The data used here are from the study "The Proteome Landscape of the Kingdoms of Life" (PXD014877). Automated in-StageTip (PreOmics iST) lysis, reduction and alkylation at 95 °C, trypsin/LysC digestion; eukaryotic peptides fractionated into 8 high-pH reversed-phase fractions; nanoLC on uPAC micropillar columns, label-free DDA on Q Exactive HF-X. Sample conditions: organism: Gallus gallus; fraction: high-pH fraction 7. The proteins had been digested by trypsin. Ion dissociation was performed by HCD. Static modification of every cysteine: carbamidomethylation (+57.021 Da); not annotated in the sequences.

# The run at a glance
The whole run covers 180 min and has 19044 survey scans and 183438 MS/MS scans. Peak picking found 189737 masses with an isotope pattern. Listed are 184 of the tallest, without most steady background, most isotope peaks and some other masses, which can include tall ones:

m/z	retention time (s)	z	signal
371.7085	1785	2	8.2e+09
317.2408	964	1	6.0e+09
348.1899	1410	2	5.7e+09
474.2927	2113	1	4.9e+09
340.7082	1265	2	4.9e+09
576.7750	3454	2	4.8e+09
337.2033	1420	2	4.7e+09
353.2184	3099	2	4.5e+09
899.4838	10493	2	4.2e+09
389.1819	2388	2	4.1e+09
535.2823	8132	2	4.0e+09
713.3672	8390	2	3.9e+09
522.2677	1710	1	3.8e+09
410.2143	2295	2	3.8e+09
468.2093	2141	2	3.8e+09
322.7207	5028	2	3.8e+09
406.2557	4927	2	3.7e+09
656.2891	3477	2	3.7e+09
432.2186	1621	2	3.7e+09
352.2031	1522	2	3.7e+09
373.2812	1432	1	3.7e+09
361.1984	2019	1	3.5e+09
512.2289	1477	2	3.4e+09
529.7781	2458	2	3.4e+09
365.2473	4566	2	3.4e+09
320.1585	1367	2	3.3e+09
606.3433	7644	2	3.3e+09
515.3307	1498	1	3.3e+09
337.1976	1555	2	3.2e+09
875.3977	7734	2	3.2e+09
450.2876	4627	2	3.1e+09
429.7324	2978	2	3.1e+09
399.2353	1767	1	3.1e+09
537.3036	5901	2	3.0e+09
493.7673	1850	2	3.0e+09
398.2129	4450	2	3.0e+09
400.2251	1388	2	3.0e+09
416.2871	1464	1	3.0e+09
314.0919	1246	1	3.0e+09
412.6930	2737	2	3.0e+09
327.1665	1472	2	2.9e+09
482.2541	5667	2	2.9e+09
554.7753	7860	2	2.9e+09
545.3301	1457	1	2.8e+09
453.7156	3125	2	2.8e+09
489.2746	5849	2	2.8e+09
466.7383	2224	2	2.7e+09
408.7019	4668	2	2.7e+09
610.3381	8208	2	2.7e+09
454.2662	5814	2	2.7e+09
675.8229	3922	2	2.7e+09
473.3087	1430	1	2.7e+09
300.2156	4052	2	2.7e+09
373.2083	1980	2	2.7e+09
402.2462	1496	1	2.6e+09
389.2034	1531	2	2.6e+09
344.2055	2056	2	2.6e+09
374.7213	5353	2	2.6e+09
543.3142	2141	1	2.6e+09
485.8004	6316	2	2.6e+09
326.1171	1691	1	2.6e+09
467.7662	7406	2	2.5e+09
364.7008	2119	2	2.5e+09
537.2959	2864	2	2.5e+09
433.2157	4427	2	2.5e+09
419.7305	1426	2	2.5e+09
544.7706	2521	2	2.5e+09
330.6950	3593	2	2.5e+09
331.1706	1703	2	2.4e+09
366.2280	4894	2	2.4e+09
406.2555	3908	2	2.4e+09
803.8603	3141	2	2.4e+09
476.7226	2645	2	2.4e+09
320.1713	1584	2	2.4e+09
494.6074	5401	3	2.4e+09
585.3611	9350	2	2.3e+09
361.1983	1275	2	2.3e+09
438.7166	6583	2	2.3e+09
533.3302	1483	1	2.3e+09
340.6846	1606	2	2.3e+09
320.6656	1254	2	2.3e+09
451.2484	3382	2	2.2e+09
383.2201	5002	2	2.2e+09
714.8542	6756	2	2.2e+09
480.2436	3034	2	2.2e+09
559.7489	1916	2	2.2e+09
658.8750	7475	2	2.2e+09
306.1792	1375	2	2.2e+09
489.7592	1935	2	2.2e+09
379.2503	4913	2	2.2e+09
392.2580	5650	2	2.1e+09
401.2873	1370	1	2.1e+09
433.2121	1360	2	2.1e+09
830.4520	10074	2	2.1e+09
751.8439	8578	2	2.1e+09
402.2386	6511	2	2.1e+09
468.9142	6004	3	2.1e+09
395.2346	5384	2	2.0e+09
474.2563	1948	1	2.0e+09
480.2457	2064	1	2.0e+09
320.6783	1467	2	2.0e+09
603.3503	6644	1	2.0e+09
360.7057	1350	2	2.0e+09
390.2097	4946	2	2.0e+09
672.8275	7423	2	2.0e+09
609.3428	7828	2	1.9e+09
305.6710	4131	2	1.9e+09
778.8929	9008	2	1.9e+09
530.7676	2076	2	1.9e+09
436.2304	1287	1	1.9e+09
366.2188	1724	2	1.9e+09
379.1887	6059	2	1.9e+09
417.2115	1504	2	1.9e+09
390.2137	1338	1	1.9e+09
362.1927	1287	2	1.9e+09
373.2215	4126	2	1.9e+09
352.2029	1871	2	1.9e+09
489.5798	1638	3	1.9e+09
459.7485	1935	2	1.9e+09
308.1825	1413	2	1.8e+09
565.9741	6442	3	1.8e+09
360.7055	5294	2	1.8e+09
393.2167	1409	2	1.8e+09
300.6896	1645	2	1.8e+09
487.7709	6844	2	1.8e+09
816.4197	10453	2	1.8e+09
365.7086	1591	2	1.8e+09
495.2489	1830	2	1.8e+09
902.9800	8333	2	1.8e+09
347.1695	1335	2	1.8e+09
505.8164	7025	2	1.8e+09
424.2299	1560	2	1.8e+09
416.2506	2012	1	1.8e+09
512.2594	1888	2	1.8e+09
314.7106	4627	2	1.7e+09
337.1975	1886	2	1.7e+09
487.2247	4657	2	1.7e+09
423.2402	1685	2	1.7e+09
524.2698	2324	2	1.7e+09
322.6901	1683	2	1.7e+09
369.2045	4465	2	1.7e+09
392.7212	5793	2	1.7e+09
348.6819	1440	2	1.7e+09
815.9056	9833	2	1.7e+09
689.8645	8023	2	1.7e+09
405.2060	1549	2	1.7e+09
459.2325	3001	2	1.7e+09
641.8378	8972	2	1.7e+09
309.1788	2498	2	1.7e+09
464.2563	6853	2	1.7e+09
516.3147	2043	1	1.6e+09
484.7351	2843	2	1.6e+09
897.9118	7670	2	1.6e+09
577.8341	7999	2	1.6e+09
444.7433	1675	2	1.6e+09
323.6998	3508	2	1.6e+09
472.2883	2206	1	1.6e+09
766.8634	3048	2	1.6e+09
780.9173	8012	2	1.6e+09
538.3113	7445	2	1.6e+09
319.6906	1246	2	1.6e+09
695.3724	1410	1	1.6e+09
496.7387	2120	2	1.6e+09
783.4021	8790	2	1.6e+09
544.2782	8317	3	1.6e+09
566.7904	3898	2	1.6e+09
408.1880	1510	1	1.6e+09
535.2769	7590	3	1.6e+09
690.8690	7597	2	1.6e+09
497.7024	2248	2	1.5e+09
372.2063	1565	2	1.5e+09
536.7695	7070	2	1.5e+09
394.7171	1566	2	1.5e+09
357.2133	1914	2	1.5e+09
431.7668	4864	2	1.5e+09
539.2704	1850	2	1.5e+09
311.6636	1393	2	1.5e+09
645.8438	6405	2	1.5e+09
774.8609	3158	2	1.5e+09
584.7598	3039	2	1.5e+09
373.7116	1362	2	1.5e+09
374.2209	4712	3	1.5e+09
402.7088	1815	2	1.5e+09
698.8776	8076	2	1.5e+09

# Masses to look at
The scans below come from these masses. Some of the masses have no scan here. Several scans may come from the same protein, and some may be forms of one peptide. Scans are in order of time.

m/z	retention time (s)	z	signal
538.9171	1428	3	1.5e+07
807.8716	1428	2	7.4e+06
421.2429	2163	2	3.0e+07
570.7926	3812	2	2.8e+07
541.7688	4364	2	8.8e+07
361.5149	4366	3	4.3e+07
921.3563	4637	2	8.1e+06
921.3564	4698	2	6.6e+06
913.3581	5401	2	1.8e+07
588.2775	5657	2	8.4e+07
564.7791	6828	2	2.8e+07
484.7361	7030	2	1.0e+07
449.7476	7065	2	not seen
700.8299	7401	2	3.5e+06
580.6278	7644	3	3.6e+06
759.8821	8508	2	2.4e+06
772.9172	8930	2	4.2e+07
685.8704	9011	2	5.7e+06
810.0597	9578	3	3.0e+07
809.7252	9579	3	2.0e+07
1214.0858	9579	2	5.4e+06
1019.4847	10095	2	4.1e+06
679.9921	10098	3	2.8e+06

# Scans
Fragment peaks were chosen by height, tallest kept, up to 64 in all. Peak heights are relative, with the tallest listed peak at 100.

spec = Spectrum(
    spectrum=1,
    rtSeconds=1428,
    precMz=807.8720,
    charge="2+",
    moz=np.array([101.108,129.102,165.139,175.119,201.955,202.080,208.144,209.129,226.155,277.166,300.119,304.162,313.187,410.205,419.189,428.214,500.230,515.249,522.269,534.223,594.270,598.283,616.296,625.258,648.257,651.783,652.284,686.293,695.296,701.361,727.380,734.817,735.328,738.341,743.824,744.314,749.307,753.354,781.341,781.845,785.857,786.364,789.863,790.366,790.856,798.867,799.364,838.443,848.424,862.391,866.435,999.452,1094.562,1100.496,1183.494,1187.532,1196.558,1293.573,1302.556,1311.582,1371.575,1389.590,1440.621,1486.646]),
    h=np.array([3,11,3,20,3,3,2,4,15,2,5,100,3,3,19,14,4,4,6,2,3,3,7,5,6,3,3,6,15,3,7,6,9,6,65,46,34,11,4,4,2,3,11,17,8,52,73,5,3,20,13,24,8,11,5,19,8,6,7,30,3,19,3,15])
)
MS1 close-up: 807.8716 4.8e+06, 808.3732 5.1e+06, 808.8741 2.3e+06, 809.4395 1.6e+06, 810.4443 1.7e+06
Possible sequences:
- KPSDSTHITNDDER, probability 0.99
Protein: Structural maintenance of chromosomes flexible hinge domain-containing protein 1 (SMCHD1, A0A8V0X257)
Fragment annotation: 101.108 = a1, 175.119 = y1, 208.144 = b2-H2O, 209.129 = b2-NH3, 226.155 = b2, 300.119 = PSD internal, 304.162 = y2, 313.187 = b3, 410.205 = b4-H2O, 419.189 = y3, 428.214 = b4, 500.230 = y8^2, 515.249 = b5, 594.270 = y10^2, 598.283 = b6-H2O, 616.296 = b6, 625.258 = PSDSTH internal, 648.257 = y5, 651.783 = y11^2, 652.284 = y11^2 M+1, 686.293 = y12-H2O^2, 695.296 = y12^2, 734.817 = y13-H2O^2, 743.824 = y13^2, 749.307 = y6, 753.354 = b7, 798.867 = prec-H2O^2, 799.364 = prec-NH3^2, 838.443 = a8, 848.424 = b8-H2O, 862.391 = y7, 866.435 = b8, 999.452 = y8, 1100.496 = y9, 1187.532 = y10, 1196.558 = b11, 1293.573 = b12-H2O, 1302.556 = y11, 1311.582 = b12, 1371.575 = y12-H2O, 1389.590 = y12, 1440.621 = b13, 1486.646 = y13

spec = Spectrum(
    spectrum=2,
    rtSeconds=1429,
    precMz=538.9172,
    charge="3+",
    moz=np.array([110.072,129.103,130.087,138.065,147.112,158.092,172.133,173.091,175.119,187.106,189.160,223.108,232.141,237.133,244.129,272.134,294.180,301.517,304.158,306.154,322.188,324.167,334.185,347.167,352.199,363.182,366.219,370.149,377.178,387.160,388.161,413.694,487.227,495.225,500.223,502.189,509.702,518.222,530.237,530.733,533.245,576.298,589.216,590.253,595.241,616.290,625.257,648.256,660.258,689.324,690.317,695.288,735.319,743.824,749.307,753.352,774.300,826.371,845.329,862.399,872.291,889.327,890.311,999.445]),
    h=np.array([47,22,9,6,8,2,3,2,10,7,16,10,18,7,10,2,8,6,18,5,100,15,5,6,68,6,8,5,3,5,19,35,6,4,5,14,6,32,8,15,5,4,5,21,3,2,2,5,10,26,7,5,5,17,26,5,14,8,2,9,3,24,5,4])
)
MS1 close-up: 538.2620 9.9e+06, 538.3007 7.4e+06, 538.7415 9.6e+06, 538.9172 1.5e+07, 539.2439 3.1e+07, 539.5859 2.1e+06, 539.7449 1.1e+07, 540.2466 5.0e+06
The same neutral mass as scan 1, in a different charge state and at about the same time. Shared peaks include that scan's y2, y5, y6, y7, y8, y8^2, y12^2 and y13^2.
Possible sequences:
- KPSDSTHITNDDER, probability 0.99
Protein: Structural maintenance of chromosomes flexible hinge domain-containing protein 1 (SMCHD1, A0A8V0X257)
Fragment annotation: 110.072 = H immonium, 158.092 = y1-NH3, 175.119 = y1, 304.158 = y2, 334.185 = THI-H2O internal, 352.199 = THI internal, 377.178 = b7^2, 500.223 = y8^2, 533.245 = prec-NH3^3, 616.290 = b6, 625.257 = PSDSTH internal, 648.256 = y5, 695.288 = y12^2, 735.319 = y13-NH3^2, 743.824 = y13^2, 749.307 = y6, 753.352 = b7, 862.399 = y7, 999.445 = y8

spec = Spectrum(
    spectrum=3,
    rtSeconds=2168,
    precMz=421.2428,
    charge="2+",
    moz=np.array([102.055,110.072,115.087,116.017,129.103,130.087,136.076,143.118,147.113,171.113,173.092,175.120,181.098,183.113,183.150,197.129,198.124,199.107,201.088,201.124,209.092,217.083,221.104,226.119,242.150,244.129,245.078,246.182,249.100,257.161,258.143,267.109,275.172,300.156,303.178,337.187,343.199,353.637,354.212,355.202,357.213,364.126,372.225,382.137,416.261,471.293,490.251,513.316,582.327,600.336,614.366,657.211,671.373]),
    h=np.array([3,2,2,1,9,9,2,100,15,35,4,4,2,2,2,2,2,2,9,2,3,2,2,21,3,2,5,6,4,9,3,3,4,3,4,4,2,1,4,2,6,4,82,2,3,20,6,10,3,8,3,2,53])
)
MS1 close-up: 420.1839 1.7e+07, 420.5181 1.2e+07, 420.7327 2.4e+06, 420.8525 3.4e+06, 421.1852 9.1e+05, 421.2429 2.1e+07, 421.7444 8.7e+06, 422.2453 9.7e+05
Possible sequences:
- AVAEVPQK, probability 0.95
Protein: Zinc finger CCCH-type containing 13 (ZC3H13, A0A8V0XEC8)
Fragment annotation: 102.055 = E immonium, 129.103 = y1-H2O, 130.087 = y1-NH3, 143.118 = a2, 147.113 = y1, 171.113 = b2, 173.092 = AE-CO internal, 197.129 = VP internal, 198.124 = PQ-CO internal, 201.088 = AE internal, 226.119 = PQ internal, 242.150 = b3, 257.161 = y2-H2O, 258.143 = y2-NH3, 275.172 = y2, 300.156 = VAE internal, 354.212 = y3-H2O, 355.202 = y3-NH3, 372.225 = y3, 471.293 = y4, 582.327 = y5-H2O, 600.336 = y5, 671.373 = y6

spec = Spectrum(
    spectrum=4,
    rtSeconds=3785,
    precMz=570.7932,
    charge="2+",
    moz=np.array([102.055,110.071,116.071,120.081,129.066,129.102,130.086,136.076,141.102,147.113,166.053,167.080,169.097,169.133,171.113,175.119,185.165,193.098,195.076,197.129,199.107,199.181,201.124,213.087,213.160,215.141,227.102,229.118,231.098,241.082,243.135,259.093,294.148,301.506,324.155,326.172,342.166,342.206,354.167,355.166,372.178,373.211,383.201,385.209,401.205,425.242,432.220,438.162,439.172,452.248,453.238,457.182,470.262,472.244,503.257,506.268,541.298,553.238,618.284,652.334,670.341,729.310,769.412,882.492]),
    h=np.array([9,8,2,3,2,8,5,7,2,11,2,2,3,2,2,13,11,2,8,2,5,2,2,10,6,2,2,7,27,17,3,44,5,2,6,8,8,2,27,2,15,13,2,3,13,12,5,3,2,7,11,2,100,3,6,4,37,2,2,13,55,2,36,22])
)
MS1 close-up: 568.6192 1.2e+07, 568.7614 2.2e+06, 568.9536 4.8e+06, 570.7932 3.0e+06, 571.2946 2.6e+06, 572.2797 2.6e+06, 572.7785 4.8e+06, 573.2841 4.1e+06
Possible sequences:
- EELVEAPPEK, probability 0.99
Protein: Zinc finger CCCH-type containing 13 (ZC3H13, A0A8V0XEC8)
Fragment annotation: 102.055 = a1, 129.102 = y1-H2O, 130.086 = y1-NH3, 141.102 = AP-CO internal, 147.113 = y1, 169.097 = AP internal, 185.165 = LV-CO internal, 199.107 = PE-CO internal, 201.124 = VE-CO internal, 213.160 = LV internal, 215.141 = EL-CO internal, 227.102 = PE internal, 229.118 = VE internal, 231.098 = a2, 241.082 = b2-H2O, 243.135 = EL internal, 259.093 = b2, 324.155 = PPE internal, 354.167 = b3-H2O, 372.178 = b3, 373.211 = y3, 385.209 = y7^2, 452.248 = y4-H2O, 453.238 = b4-H2O, 470.262 = y4, 506.268 = y9^2, 541.298 = y5, 652.334 = y6-H2O, 670.341 = y6, 769.412 = y7, 882.492 = y8

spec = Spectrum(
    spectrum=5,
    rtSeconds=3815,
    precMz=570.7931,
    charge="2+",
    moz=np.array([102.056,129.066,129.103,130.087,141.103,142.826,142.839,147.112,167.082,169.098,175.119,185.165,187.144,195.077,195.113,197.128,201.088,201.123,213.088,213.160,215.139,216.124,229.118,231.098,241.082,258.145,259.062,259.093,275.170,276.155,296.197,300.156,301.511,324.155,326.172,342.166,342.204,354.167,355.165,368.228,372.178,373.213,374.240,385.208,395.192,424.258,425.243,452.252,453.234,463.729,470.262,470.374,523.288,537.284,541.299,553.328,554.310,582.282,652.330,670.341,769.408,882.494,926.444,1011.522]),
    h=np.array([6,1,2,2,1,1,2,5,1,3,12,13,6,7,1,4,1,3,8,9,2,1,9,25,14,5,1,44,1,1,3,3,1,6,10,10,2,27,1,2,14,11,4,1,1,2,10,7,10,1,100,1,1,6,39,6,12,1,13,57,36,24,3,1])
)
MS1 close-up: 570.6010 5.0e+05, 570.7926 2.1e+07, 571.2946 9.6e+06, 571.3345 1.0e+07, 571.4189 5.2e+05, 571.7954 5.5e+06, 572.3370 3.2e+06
Same precursor as scan 4. Recurring here: that scan's y1, y3, y4, y5, y6, y7, y7^2 and y8.
Possible sequences:
- EELVEAPPEK, probability 0.99
Protein: Zinc finger CCCH-type containing 13 (ZC3H13, A0A8V0XEC8)
Fragment annotation: 102.056 = a1, 129.103 = y1-H2O, 130.087 = y1-NH3, 141.103 = AP-CO internal, 147.112 = y1, 169.098 = AP internal, 185.165 = LV-CO internal, 195.113 = PP internal, 201.088 = EA internal, 201.123 = VE-CO internal, 213.160 = LV internal, 229.118 = VE internal, 231.098 = a2, 241.082 = b2-H2O, 258.145 = y2-H2O, 259.093 = b2, 276.155 = y2, 300.156 = VEA internal, 324.155 = PPE internal, 342.204 = ELV internal, 354.167 = b3-H2O, 372.178 = b3, 373.213 = y3, 385.208 = y7^2, 395.192 = EAPP internal, 452.252 = y4-H2O, 453.234 = b4-H2O, 470.262 = y4, 523.288 = y5-H2O, 541.299 = y5, 582.282 = b5-H2O, 652.330 = y6-H2O, 670.341 = y6, 769.408 = y7, 882.494 = y8

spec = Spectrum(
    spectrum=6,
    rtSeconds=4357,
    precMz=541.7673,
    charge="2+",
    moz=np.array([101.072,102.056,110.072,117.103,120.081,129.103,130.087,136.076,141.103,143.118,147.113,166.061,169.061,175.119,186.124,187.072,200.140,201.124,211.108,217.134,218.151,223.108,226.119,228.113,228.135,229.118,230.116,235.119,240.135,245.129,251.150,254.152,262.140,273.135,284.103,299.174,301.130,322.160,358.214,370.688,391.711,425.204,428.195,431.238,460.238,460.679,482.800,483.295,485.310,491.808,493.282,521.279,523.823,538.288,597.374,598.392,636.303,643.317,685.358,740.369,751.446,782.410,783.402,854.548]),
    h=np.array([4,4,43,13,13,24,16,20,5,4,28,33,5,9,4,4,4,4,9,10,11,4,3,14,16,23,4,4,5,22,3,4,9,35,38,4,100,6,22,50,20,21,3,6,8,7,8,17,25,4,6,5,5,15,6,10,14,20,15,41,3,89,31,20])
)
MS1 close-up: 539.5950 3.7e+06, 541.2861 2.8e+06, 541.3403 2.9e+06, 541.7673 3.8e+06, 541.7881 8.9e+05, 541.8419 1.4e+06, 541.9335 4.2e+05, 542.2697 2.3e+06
Possible sequences:
- YHPFLYDK, probability 0.99
Protein: Structural maintenance of chromosomes flexible hinge domain-containing protein 1 (SMCHD1, A0A8V0X257)
Fragment annotation: 110.072 = H immonium, 120.081 = F immonium, 129.103 = y1-H2O, 130.087 = y1-NH3, 136.076 = Y immonium, 147.113 = y1, 217.134 = PF-CO internal, 235.119 = HP internal, 245.129 = PF internal, 262.140 = y2, 273.135 = a2, 301.130 = b2, 358.214 = PFL internal, 391.711 = y6^2, 425.204 = y3, 460.238 = y7^2, 521.279 = PFLY internal, 538.288 = y4, 636.303 = PFLYD internal, 685.358 = y5, 782.410 = y6

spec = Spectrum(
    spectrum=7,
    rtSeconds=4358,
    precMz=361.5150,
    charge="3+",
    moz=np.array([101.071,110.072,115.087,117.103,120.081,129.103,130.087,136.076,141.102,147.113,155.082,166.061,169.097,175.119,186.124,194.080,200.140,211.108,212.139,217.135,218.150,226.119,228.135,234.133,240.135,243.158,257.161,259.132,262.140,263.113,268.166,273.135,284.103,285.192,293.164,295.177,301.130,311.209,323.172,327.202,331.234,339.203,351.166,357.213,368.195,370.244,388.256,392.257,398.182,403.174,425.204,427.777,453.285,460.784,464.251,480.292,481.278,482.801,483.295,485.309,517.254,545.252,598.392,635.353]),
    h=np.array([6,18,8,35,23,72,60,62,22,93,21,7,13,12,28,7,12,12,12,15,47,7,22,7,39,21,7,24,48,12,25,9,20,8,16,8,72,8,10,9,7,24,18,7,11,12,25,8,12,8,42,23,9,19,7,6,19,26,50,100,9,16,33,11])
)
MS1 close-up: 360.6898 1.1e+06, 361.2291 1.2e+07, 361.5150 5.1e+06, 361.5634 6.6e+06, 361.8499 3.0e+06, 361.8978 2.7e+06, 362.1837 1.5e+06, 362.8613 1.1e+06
The same neutral mass as scan 6, at another charge and at about the same time. Recurring here: scan 6's b2, y1, y2 and y3.
Possible sequences:
- YHPFLYDK, probability 0.99
Protein: Structural maintenance of chromosomes flexible hinge domain-containing protein 1 (SMCHD1, A0A8V0X257)
Fragment annotation: 110.072 = H immonium, 120.081 = F immonium, 129.103 = y1-H2O, 130.087 = y1-NH3, 136.076 = Y immonium, 147.113 = y1, 262.140 = y2, 273.135 = a2, 301.130 = b2, 398.182 = b3, 425.204 = y3, 517.254 = a4, 545.252 = b4

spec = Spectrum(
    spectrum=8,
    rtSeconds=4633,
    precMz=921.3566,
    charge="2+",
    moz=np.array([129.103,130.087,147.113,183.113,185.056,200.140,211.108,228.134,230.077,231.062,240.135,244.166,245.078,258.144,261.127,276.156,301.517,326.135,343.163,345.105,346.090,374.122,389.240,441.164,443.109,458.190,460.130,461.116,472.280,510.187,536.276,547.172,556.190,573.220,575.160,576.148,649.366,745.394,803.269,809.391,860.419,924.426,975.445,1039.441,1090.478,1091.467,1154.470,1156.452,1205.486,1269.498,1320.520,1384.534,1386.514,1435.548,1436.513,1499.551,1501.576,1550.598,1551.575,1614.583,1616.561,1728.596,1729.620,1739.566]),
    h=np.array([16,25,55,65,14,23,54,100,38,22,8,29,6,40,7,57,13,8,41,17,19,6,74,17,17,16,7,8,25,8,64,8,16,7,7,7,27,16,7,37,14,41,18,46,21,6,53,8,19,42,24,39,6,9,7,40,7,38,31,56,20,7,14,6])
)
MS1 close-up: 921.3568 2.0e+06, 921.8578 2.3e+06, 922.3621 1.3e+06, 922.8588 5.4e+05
Possible sequences:
- LNDDDDDDDCLM(ox)IEK, probability 0.99
Protein: Structural maintenance of chromosomes flexible hinge domain-containing protein 1 (SMCHD1, A0A8V0X257)
Fragment annotation: 129.103 = y1-H2O, 130.087 = y1-NH3, 147.113 = y1, 200.140 = a2, 211.108 = b2-NH3, 228.134 = b2, 230.077 = ND internal, 231.062 = DD internal, 258.144 = y2-H2O, 261.127 = LM(ox) internal, 276.156 = y2, 326.135 = b3-NH3, 343.163 = b3, 345.105 = NDD internal, 346.090 = DDD internal, 389.240 = y3, 441.164 = b4-NH3, 458.190 = b4, 460.130 = NDDD internal, 461.116 = DDDD internal, 472.280 = y4-CH4SO, 536.276 = y4, 556.190 = b5-NH3, 573.220 = b5, 649.366 = y5, 745.394 = y6-CH4SO, 803.269 = b7, 809.391 = y6, 860.419 = y7-CH4SO, 924.426 = y7, 975.445 = y8-CH4SO, 1039.441 = y8, 1090.478 = y9-CH4SO, 1154.470 = y9, 1269.498 = y10, 1320.520 = y11-CH4SO, 1384.534 = y11, 1435.548 = y12-CH4SO, 1499.551 = y12, 1614.583 = y13

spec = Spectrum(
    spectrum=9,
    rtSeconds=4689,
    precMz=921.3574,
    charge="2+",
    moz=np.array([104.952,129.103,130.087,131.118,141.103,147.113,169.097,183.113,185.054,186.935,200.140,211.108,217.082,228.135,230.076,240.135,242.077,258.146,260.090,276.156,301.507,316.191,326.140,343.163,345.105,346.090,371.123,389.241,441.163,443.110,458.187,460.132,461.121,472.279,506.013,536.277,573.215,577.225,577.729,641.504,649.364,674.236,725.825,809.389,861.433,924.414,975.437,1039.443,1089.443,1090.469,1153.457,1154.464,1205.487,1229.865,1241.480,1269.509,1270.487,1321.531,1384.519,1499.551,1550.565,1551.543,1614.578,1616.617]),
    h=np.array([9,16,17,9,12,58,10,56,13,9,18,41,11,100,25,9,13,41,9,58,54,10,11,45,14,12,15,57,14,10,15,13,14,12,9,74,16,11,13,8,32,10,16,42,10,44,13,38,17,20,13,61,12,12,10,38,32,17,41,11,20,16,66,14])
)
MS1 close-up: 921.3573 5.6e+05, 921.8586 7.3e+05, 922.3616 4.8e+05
The same precursor as scan 8. Recurring here: scan 8's y6, y7, y8, y9, y10, y11, y12 and y13.
Possible sequences:
- LNDDDDDDDCLM(ox)IEK, probability 0.99
Protein: Structural maintenance of chromosomes flexible hinge domain-containing protein 1 (SMCHD1, A0A8V0X257)
Fragment annotation: 129.103 = y1-H2O, 130.087 = y1-NH3, 147.113 = y1, 200.140 = a2, 211.108 = b2-NH3, 228.135 = b2, 230.076 = ND internal, 258.146 = y2-H2O, 276.156 = y2, 326.140 = b3-NH3, 343.163 = b3, 345.105 = NDD internal, 346.090 = DDD internal, 389.241 = y3, 441.163 = b4-NH3, 458.187 = b4, 460.132 = NDDD internal, 472.279 = y4-CH4SO, 536.277 = y4, 573.215 = b5, 577.729 = y9^2, 649.364 = y5, 809.389 = y6, 924.414 = y7, 1039.443 = y8, 1090.469 = y9-CH4SO, 1154.464 = y9, 1269.509 = y10, 1384.519 = y11, 1499.551 = y12, 1614.578 = y13

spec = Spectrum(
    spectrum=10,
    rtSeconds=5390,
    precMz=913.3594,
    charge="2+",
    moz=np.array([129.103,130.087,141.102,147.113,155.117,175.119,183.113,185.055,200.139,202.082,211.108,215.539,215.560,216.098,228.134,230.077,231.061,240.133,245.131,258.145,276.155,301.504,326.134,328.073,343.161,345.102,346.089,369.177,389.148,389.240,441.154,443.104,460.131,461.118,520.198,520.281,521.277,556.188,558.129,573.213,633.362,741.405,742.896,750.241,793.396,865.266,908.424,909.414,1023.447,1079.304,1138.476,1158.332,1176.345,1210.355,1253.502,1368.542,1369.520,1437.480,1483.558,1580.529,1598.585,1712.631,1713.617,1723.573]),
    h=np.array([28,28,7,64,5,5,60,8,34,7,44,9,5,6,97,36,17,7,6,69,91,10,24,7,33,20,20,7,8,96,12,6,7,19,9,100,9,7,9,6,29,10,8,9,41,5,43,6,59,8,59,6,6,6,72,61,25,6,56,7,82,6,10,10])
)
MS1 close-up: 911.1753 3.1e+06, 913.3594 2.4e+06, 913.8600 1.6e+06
Against scan 8, the neutral mass is about 15.99 Da lighter. Shared peaks include that scan's b2, b3, b5, y1, y2 and y3. Shifted by that mass: scan 8's y4 to 520.281, y5 to 633.362, y6 to 793.396, y7 to 908.424, y8 to 1023.447.
Possible sequences:
- LNDDDDDDDCLMIEK, probability 0.99
Protein: Structural maintenance of chromosomes flexible hinge domain-containing protein 1 (SMCHD1, A0A8V0X257)
Fragment annotation: 129.103 = y1-H2O, 130.087 = y1-NH3, 147.113 = y1, 200.139 = a2, 202.082 = ND-CO internal, 211.108 = b2-NH3, 228.134 = b2, 230.077 = ND internal, 231.061 = DD internal, 245.131 = LM internal, 258.145 = y2-H2O, 276.155 = y2, 326.134 = b3-NH3, 343.161 = b3, 345.102 = NDD internal, 346.089 = DDD internal, 389.148 = DCL internal, 389.240 = y3, 460.131 = NDDD internal, 461.118 = DDDD internal, 520.281 = y4, 556.188 = b5-NH3, 573.213 = b5, 633.362 = y5, 793.396 = y6, 908.424 = y7, 1023.447 = y8, 1138.476 = y9, 1253.502 = y10, 1368.542 = y11, 1437.480 = b12, 1483.558 = y12, 1598.585 = y13, 1712.631 = y14

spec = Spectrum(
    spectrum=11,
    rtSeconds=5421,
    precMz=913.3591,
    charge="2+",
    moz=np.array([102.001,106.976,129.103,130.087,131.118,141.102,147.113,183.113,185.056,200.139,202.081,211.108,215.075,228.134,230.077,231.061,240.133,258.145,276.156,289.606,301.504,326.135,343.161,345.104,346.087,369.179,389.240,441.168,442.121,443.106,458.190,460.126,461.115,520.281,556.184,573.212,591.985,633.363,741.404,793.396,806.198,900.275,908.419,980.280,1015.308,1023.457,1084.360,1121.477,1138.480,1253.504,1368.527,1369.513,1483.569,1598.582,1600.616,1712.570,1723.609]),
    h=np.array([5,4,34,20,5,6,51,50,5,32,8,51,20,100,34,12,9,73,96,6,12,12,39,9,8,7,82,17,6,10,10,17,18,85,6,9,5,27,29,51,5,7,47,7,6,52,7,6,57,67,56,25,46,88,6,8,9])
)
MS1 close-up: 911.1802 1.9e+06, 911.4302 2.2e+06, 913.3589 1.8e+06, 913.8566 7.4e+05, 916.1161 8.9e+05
Same precursor as scan 10. Shared peaks include scan 10's y6, y7, y8, y9, y10, y11, y12 and y13.
Possible sequences:
- LNDDDDDDDCLMIEK, probability 0.99
Protein: Structural maintenance of chromosomes flexible hinge domain-containing protein 1 (SMCHD1, A0A8V0X257)
Fragment annotation: 129.103 = y1-H2O, 130.087 = y1-NH3, 147.113 = y1, 200.139 = a2, 202.081 = ND-CO internal, 211.108 = b2-NH3, 228.134 = b2, 230.077 = ND internal, 231.061 = DD internal, 258.145 = y2-H2O, 276.156 = y2, 326.135 = b3-NH3, 343.161 = b3, 345.104 = NDD internal, 346.087 = DDD internal, 389.240 = y3, 441.168 = b4-NH3, 458.190 = b4, 461.115 = DDDD internal, 520.281 = y4, 556.184 = b5-NH3, 573.212 = b5, 633.363 = y5, 793.396 = y6, 900.275 = b8-H2O, 908.419 = y7, 1015.308 = b9-H2O, 1023.457 = y8, 1138.480 = y9, 1253.504 = y10, 1368.527 = y11, 1483.569 = y12, 1598.582 = y13

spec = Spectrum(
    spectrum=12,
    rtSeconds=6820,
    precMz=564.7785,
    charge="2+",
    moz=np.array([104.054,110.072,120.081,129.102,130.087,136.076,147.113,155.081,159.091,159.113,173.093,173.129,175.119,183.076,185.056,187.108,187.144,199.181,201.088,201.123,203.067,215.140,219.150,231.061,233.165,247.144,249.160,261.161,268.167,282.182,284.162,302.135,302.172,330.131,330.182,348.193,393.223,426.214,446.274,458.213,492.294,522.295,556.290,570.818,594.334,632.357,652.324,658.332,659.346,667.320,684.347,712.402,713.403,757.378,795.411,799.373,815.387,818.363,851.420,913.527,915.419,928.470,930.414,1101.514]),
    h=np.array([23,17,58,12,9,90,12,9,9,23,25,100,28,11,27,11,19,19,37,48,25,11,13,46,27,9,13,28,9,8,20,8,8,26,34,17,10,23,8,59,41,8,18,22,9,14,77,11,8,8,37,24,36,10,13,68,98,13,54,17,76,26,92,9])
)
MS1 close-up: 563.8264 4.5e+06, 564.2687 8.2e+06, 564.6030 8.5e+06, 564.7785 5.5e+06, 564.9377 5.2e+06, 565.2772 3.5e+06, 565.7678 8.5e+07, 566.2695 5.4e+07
Possible sequences:
- EAIYCGFIR, probability 0.99
Protein: Structural maintenance of chromosomes flexible hinge domain-containing protein 1 (SMCHD1, A0A8V0X257)
Fragment annotation: 120.081 = F immonium, 136.076 = Y immonium, 173.093 = a2, 175.119 = y1, 183.076 = b2-H2O, 201.088 = b2, 348.193 = AIY internal, 492.294 = y4, 652.324 = y5, 815.387 = y6, 928.470 = y7
Looks chimeric with: SLMDQYFAR [z=2] - 201.123 = b2, 393.223 = y3, 556.290 = y4, 684.347 = y5, 799.373 = y6, 930.414 = y7

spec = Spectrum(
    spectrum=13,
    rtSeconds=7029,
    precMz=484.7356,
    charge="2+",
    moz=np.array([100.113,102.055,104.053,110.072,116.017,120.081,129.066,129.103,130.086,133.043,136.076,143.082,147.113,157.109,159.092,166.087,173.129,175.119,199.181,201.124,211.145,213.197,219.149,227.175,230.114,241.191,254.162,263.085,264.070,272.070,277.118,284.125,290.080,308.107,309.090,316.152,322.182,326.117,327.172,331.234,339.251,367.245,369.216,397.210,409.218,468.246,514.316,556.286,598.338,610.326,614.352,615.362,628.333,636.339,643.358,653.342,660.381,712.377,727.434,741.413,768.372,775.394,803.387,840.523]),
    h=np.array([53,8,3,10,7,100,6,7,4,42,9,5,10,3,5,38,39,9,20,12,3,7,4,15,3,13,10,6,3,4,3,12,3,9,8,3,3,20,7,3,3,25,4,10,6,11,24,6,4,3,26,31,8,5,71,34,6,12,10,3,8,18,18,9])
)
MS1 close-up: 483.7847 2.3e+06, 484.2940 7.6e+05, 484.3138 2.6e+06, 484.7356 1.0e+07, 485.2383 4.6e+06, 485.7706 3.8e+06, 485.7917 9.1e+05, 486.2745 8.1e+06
Possible sequences:
- RPIFECF, probability 0.95
Protein: Structural maintenance of chromosomes flexible hinge domain-containing protein 1 (SMCHD1, A0A8V0X257)
Fragment annotation: 102.055 = E immonium, 120.081 = F immonium, 133.043 = C(cam) immonium, 166.087 = y1, 254.162 = b2, 308.107 = y2-H2O, 322.182 = b5^2, 326.117 = y2, 339.251 = a3, 367.245 = b3, 514.316 = b4, 615.362 = a5, 643.358 = b5, 775.394 = a6, 803.387 = b6

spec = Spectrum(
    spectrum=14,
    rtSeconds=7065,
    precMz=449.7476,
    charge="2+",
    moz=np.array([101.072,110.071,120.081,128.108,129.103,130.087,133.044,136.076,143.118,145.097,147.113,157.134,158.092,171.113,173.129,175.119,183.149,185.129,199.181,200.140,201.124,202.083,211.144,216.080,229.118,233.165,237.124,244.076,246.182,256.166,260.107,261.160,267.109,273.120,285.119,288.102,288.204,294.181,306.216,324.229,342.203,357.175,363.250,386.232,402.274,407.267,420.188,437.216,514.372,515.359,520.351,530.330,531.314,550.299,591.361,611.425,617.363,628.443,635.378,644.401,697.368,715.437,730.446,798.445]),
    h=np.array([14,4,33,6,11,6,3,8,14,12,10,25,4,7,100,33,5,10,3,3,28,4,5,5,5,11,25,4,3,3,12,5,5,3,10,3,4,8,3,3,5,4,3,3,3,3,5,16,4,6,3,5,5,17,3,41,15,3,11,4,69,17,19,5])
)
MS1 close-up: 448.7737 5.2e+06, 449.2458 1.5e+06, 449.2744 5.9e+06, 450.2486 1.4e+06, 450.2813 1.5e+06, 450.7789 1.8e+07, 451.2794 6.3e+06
Possible sequences:
- TVFLFDR selected as M+1, probability 0.95
Protein: Structural maintenance of chromosomes flexible hinge domain-containing protein 1 (SMCHD1, A0A8V0X257)
Fragment annotation: 120.081 = F immonium, 158.092 = y1-NH3, 173.129 = a2, 175.119 = y1, 201.124 = b2, 233.165 = FL-CO internal, 261.160 = FL internal, 273.120 = y2-NH3, 420.188 = y3-NH3, 437.216 = y3, 550.299 = y4, 697.368 = y5

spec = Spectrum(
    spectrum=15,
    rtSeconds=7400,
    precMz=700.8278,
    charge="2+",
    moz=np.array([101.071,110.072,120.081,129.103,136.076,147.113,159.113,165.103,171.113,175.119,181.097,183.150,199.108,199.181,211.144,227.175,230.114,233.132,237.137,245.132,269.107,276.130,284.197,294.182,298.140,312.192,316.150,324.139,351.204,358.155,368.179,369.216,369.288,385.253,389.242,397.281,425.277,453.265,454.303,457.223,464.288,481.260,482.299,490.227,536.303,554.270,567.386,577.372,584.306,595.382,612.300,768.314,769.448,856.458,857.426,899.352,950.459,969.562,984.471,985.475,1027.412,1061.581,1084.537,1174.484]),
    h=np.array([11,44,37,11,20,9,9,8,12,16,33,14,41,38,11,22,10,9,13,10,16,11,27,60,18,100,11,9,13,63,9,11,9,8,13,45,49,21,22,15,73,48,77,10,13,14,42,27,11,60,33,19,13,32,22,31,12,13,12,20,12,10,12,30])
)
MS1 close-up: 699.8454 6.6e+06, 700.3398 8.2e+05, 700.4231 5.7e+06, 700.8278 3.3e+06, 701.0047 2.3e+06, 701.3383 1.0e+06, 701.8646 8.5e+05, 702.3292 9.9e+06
Possible sequences:
- LIFQMYDEGER, probability 0.90
Protein: Structural maintenance of chromosomes flexible hinge domain-containing protein 1 (SMCHD1, A0A8V0X257)
Fragment annotation: 101.071 = Q immonium, 120.081 = F immonium, 136.076 = Y immonium, 175.119 = y1, 199.181 = a2, 227.175 = b2, 490.227 = y4, 768.314 = y6, 899.352 = y7, 1027.412 = y8, 1174.484 = y9

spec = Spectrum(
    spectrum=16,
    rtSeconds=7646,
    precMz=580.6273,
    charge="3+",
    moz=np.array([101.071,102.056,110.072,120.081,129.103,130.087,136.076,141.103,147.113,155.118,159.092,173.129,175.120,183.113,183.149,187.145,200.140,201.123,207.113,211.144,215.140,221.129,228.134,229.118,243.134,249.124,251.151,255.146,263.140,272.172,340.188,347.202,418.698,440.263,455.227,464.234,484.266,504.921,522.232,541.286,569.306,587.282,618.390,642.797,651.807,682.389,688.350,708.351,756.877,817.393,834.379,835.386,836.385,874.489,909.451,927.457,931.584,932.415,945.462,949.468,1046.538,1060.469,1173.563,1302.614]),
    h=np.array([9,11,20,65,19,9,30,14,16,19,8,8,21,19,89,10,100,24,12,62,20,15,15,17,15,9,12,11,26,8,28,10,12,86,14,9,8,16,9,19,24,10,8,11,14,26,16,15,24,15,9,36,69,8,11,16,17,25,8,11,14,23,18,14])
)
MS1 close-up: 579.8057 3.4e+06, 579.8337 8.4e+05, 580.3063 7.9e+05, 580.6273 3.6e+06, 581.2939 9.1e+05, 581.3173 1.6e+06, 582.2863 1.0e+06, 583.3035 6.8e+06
Possible sequences:
- NIPLELQDEFGHATR, probability 0.99
Protein: Structural maintenance of chromosomes flexible hinge domain-containing protein 1 (SMCHD1, A0A8V0X257)
Fragment annotation: 101.071 = Q immonium, 102.056 = E immonium, 110.072 = H immonium, 120.081 = F immonium, 175.120 = y1, 200.140 = a2, 228.134 = b2, 340.188 = PLE internal, 347.202 = y3, 484.266 = y4, 504.921 = y13^3, 522.232 = y9-NH3^2, 541.286 = y5, 587.282 = y10^2, 642.797 = y11-H2O^2, 651.807 = y11^2, 688.350 = y6, 708.351 = y12^2, 756.877 = y13^2, 817.393 = y7, 932.415 = y8, 1060.469 = y9, 1173.563 = y10, 1302.614 = y11

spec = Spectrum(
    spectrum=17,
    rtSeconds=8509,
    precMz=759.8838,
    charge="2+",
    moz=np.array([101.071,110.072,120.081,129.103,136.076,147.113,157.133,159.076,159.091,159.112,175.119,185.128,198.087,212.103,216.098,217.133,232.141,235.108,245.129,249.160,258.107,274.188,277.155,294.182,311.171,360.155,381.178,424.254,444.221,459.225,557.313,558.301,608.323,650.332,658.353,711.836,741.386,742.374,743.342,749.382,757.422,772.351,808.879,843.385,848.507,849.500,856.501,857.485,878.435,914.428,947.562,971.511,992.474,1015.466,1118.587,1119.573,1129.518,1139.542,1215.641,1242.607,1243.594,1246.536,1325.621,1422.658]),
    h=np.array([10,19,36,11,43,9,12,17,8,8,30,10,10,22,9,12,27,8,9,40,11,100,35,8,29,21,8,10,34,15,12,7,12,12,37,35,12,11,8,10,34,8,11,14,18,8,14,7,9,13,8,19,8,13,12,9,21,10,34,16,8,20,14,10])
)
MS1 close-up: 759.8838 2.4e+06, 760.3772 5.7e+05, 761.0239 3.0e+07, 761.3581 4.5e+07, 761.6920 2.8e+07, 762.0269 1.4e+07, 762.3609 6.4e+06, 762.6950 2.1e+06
Possible sequences:
- LYINTAADSFEFK, probability 0.90
Protein: Structural maintenance of chromosomes flexible hinge domain-containing protein 1 (SMCHD1, A0A8V0X257)
Fragment annotation: 120.081 = F immonium, 129.103 = y1-H2O, 136.076 = Y immonium, 147.113 = y1, 249.160 = a2, 258.107 = AAD internal, 277.155 = b2, 294.182 = y2, 658.353 = b6-H2O, 772.351 = y6, 843.385 = y7, 914.428 = y8, 1015.466 = y9, 1129.518 = y10, 1242.607 = y11

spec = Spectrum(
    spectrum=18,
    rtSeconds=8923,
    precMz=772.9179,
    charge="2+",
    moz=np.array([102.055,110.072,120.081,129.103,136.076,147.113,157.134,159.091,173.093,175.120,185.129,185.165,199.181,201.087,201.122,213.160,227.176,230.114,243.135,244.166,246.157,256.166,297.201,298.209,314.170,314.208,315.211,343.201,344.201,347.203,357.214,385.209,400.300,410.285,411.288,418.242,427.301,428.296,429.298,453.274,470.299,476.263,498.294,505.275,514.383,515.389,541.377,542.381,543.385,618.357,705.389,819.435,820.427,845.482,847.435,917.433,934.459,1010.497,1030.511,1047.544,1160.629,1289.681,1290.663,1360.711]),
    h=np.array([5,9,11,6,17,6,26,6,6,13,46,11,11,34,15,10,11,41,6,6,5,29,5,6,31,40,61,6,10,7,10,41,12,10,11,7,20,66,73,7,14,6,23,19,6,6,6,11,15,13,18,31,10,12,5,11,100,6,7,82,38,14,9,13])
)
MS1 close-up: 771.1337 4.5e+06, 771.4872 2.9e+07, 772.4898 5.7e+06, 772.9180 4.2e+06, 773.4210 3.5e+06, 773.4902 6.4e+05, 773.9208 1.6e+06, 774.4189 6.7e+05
Possible sequences:
- ALAELIDNSLSATAR, probability 0.99
Protein: Structural maintenance of chromosomes flexible hinge domain-containing protein 1 (SMCHD1, A0A8V0X257)
Fragment annotation: 102.055 = E immonium, 157.134 = a2, 173.093 = AT internal, 175.120 = y1, 185.129 = b2, 199.181 = LI-CO internal, 201.087 = AE internal, 201.122 = SL internal, 227.176 = LI internal, 243.135 = EL internal, 246.157 = y2, 256.166 = b3, 314.170 = LAE internal, 347.203 = y3, 357.214 = a4, 385.209 = b4, 418.242 = y4, 470.299 = a5, 498.294 = b5, 505.275 = y5, 618.357 = y6, 705.389 = y7, 819.435 = y8, 917.433 = y9-NH3, 934.459 = y9, 1030.511 = y10-NH3, 1047.544 = y10, 1160.629 = y11, 1289.681 = y12, 1360.711 = y13

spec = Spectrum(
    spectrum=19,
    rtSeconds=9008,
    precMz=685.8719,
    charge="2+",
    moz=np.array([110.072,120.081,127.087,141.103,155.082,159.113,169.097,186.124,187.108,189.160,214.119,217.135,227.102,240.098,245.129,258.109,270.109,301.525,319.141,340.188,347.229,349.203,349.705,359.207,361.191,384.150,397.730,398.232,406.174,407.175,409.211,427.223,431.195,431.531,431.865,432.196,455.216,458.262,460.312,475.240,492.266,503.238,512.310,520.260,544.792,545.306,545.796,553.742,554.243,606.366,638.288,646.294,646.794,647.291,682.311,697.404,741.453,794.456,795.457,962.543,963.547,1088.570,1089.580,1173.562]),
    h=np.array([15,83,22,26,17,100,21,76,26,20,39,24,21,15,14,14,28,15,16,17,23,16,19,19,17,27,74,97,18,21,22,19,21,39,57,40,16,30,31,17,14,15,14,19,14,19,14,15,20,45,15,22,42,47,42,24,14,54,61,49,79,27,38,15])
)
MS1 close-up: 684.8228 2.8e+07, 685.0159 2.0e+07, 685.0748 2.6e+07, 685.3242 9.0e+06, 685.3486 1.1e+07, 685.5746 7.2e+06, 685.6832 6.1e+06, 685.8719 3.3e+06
Possible sequences:
- EQLMQGLLPDVK, probability 0.90
Protein: Structural maintenance of chromosomes flexible hinge domain-containing protein 1 (SMCHD1, A0A8V0X257)
Fragment annotation: 240.098 = b2-H2O, 258.109 = b2, 458.262 = y4, 492.266 = y9-NH3^2, 741.453 = y7

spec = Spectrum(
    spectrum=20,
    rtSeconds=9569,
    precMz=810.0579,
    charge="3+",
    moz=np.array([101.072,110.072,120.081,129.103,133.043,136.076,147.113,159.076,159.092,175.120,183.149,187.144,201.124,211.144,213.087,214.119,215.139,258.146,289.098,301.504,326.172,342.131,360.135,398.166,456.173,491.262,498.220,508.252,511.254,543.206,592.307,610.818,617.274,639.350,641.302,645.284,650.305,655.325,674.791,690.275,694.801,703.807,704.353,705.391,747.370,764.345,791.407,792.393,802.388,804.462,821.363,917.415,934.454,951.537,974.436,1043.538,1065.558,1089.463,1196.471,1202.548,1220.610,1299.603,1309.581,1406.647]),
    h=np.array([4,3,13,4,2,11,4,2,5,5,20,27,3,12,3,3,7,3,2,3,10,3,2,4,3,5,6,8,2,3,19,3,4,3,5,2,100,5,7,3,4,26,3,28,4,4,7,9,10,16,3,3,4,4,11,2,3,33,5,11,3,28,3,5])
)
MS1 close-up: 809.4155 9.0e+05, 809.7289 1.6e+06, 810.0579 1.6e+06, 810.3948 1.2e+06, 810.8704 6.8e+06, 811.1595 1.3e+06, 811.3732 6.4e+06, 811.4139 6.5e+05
Possible sequences:
- SAVCQAFGISPDENFVITTTNR selected as M+1, probability 0.99
Protein: Structural maintenance of chromosomes flexible hinge domain-containing protein 1 (SMCHD1, A0A8V0X257)
Fragment annotation: 101.072 = Q immonium, 120.081 = F immonium, 133.043 = C(cam) immonium, 159.076 = b2, 175.120 = y1, 258.146 = b3, 342.131 = PDE internal, 360.135 = CQA internal, 456.173 = PDEN internal, 491.262 = y4, 592.307 = y5, 617.274 = b6, 655.325 = y11^2, 705.391 = y6, 747.370 = y13^2, 764.345 = b7, 804.462 = y7, 821.363 = b8, 917.415 = b9-NH3, 934.454 = b9, 951.537 = y8, 1065.558 = y9

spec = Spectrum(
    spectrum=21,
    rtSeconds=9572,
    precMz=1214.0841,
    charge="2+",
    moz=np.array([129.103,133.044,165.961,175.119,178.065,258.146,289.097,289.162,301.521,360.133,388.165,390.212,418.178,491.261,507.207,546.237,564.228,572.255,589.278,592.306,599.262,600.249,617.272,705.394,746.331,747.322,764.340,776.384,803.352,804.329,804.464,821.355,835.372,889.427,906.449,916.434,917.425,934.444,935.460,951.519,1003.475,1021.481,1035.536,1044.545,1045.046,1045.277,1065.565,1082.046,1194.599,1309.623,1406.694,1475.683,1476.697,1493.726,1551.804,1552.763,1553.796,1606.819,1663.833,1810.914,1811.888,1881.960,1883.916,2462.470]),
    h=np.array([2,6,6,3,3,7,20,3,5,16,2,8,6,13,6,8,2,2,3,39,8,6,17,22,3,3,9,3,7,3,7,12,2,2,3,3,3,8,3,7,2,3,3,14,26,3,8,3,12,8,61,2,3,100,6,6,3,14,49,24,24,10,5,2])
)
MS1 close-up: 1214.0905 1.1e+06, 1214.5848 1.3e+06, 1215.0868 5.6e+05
Possible sequences:
- SAVCQAFGISPDENFVITTTNR, probability 0.99
Protein: Structural maintenance of chromosomes flexible hinge domain-containing protein 1 (SMCHD1, A0A8V0X257)
Fragment annotation: 133.044 = C(cam) immonium, 175.119 = y1, 258.146 = b3, 289.097 = CQ internal, 289.162 = y2, 360.133 = CQA internal, 388.165 = VCQ internal, 390.212 = y3, 418.178 = b4, 491.261 = y4, 507.207 = CQAF internal, 546.237 = b5, 589.278 = a6, 592.306 = y5, 599.262 = b6-H2O, 600.249 = b6-NH3, 617.272 = b6, 705.394 = y6, 746.331 = b7-H2O, 747.322 = b7-NH3, 764.340 = b7, 803.352 = b8-H2O, 804.329 = b8-NH3, 804.464 = y7, 821.355 = b8, 906.449 = a9, 916.434 = b9-H2O, 917.425 = b9-NH3, 934.444 = b9, 951.519 = y8, 1003.475 = b10-H2O, 1021.481 = b10, 1065.565 = y9, 1194.599 = y10, 1309.623 = y11, 1406.694 = y12, 1476.697 = y13-NH3, 1493.726 = y13, 1606.819 = y14, 1663.833 = y15, 1810.914 = y16, 1881.960 = y17

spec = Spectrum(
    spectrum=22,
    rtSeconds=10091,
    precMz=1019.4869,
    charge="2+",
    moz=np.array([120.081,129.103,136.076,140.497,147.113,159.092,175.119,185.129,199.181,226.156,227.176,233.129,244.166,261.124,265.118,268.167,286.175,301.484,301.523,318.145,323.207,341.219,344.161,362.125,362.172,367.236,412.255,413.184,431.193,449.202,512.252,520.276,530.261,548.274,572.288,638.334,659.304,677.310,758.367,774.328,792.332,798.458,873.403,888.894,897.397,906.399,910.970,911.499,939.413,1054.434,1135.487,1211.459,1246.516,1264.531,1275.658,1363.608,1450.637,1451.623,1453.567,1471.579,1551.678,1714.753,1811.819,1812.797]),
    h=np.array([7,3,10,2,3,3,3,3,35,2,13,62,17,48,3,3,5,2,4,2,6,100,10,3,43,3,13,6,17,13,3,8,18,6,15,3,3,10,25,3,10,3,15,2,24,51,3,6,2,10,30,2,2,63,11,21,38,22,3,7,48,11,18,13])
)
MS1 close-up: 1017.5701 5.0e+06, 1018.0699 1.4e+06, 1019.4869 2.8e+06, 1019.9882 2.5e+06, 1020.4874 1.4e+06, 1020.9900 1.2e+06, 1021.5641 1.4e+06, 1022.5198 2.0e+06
Possible sequences:
- LIPYTSVEDFDWCAPPK, probability 0.99
Protein: Structural maintenance of chromosomes flexible hinge domain-containing protein 1 (SMCHD1, A0A8V0X257)
Fragment annotation: 120.081 = F immonium, 129.103 = y1-H2O, 136.076 = Y immonium, 147.113 = y1, 159.092 = W immonium, 199.181 = a2, 226.156 = y2-H2O, 227.176 = b2, 233.129 = PY-CO internal, 244.166 = y2, 261.124 = PY internal, 265.118 = YT internal, 323.207 = y3-H2O, 341.219 = y3, 344.161 = PYT-H2O internal, 362.172 = PYT internal, 412.255 = y4, 449.202 = PYTS internal, 548.274 = PYTSV internal, 572.288 = y5, 677.310 = PYTSVE internal, 758.367 = y6, 873.403 = y7, 897.397 = y15-H2O^2, 906.399 = y15^2, 1135.487 = y9, 1246.516 = y10-H2O, 1264.531 = y10, 1363.608 = y11, 1450.637 = y12, 1551.678 = y13, 1714.753 = y14, 1811.819 = y15

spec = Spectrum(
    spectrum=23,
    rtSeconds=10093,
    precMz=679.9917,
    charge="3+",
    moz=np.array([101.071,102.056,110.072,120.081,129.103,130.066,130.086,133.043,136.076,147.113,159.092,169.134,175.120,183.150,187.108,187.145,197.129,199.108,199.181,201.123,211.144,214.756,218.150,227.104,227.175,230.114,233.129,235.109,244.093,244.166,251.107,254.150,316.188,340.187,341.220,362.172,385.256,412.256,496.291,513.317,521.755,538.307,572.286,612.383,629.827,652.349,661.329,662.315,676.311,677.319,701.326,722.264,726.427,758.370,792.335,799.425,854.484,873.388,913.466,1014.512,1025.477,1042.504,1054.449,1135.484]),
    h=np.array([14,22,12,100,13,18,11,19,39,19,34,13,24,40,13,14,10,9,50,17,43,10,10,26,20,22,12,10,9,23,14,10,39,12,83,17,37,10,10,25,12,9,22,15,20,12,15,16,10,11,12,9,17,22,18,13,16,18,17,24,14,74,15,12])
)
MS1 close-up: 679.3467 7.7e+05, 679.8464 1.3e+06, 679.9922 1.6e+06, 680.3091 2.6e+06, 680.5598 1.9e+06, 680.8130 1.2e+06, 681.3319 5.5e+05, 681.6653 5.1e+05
The same neutral mass as scan 22, at another charge and at about the same time. Shared peaks include that scan's y1, y2, y3, y4, y5, y6, y7 and y9.
Possible sequences:
- LIPYTSVEDFDWCAPPK, probability 0.99
Protein: Structural maintenance of chromosomes flexible hinge domain-containing protein 1 (SMCHD1, A0A8V0X257)
Fragment annotation: 102.056 = E immonium, 120.081 = F immonium, 129.103 = y1-H2O, 130.086 = y1-NH3, 133.043 = C(cam) immonium, 136.076 = Y immonium, 147.113 = y1, 159.092 = W immonium, 199.181 = a2, 227.175 = b2, 244.166 = y2, 341.220 = y3, 362.172 = PYT internal, 412.256 = y4, 572.286 = y5, 677.319 = PYTSVE internal, 758.370 = y6, 873.388 = y7, 1135.484 = y9

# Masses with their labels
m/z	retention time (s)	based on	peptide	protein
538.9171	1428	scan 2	KPSDSTHITNDDER	SMCHD1
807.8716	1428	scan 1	KPSDSTHITNDDER	SMCHD1
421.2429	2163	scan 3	AVAEVPQK	ZC3H13
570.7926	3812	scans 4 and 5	EELVEAPPEK	ZC3H13
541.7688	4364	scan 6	YHPFLYDK	SMCHD1
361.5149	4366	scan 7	YHPFLYDK	SMCHD1
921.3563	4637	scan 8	LNDDDDDDDCLM(ox)IEK	SMCHD1
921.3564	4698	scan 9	LNDDDDDDDCLM(ox)IEK	SMCHD1
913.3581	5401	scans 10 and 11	LNDDDDDDDCLMIEK	SMCHD1
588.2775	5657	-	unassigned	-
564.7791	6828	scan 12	EAIYCGFIR	SMCHD1
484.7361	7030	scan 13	RPIFECF	SMCHD1
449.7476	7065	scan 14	TVFLFDR selected as M+1	SMCHD1
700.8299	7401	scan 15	LIFQMYDEGER	SMCHD1
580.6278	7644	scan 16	NIPLELQDEFGHATR	SMCHD1
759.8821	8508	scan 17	LYINTAADSFEFK	SMCHD1
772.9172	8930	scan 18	ALAELIDNSLSATAR	SMCHD1
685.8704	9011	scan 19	EQLMQGLLPDVK	SMCHD1
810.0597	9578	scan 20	SAVCQAFGISPDENFVITTTNR selected as M+1	SMCHD1
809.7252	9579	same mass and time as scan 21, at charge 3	SAVCQAFGISPDENFVITTTNR	SMCHD1
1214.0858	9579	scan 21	SAVCQAFGISPDENFVITTTNR	SMCHD1
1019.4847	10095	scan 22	LIPYTSVEDFDWCAPPK	SMCHD1
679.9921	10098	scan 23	LIPYTSVEDFDWCAPPK	SMCHD1

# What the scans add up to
- Scans 1, 2, 6, 7, 8, 9, 10, 11, 12, 13, 14, 15, 16, 17, 18, 19, 20, 21, 22 and 23: 13 peptides of Structural maintenance of chromosomes flexible hinge domain-containing protein 1 (SMCHD1, A0A8V0X257). These scans cover residues 25-31, 55-76, 141-155, 277-285, 288-301, 400-412, 427-434, 447-461, 467-473, 478-494, 841-855, 1068-1078 and 1101-1112 of its 2031 residues.
- Scans 3, 4 and 5: 2 peptides of Zinc finger CCCH-type containing 13 (ZC3H13, A0A8V0XEC8). These scans cover residues 1091-1108 of its 1645 residues.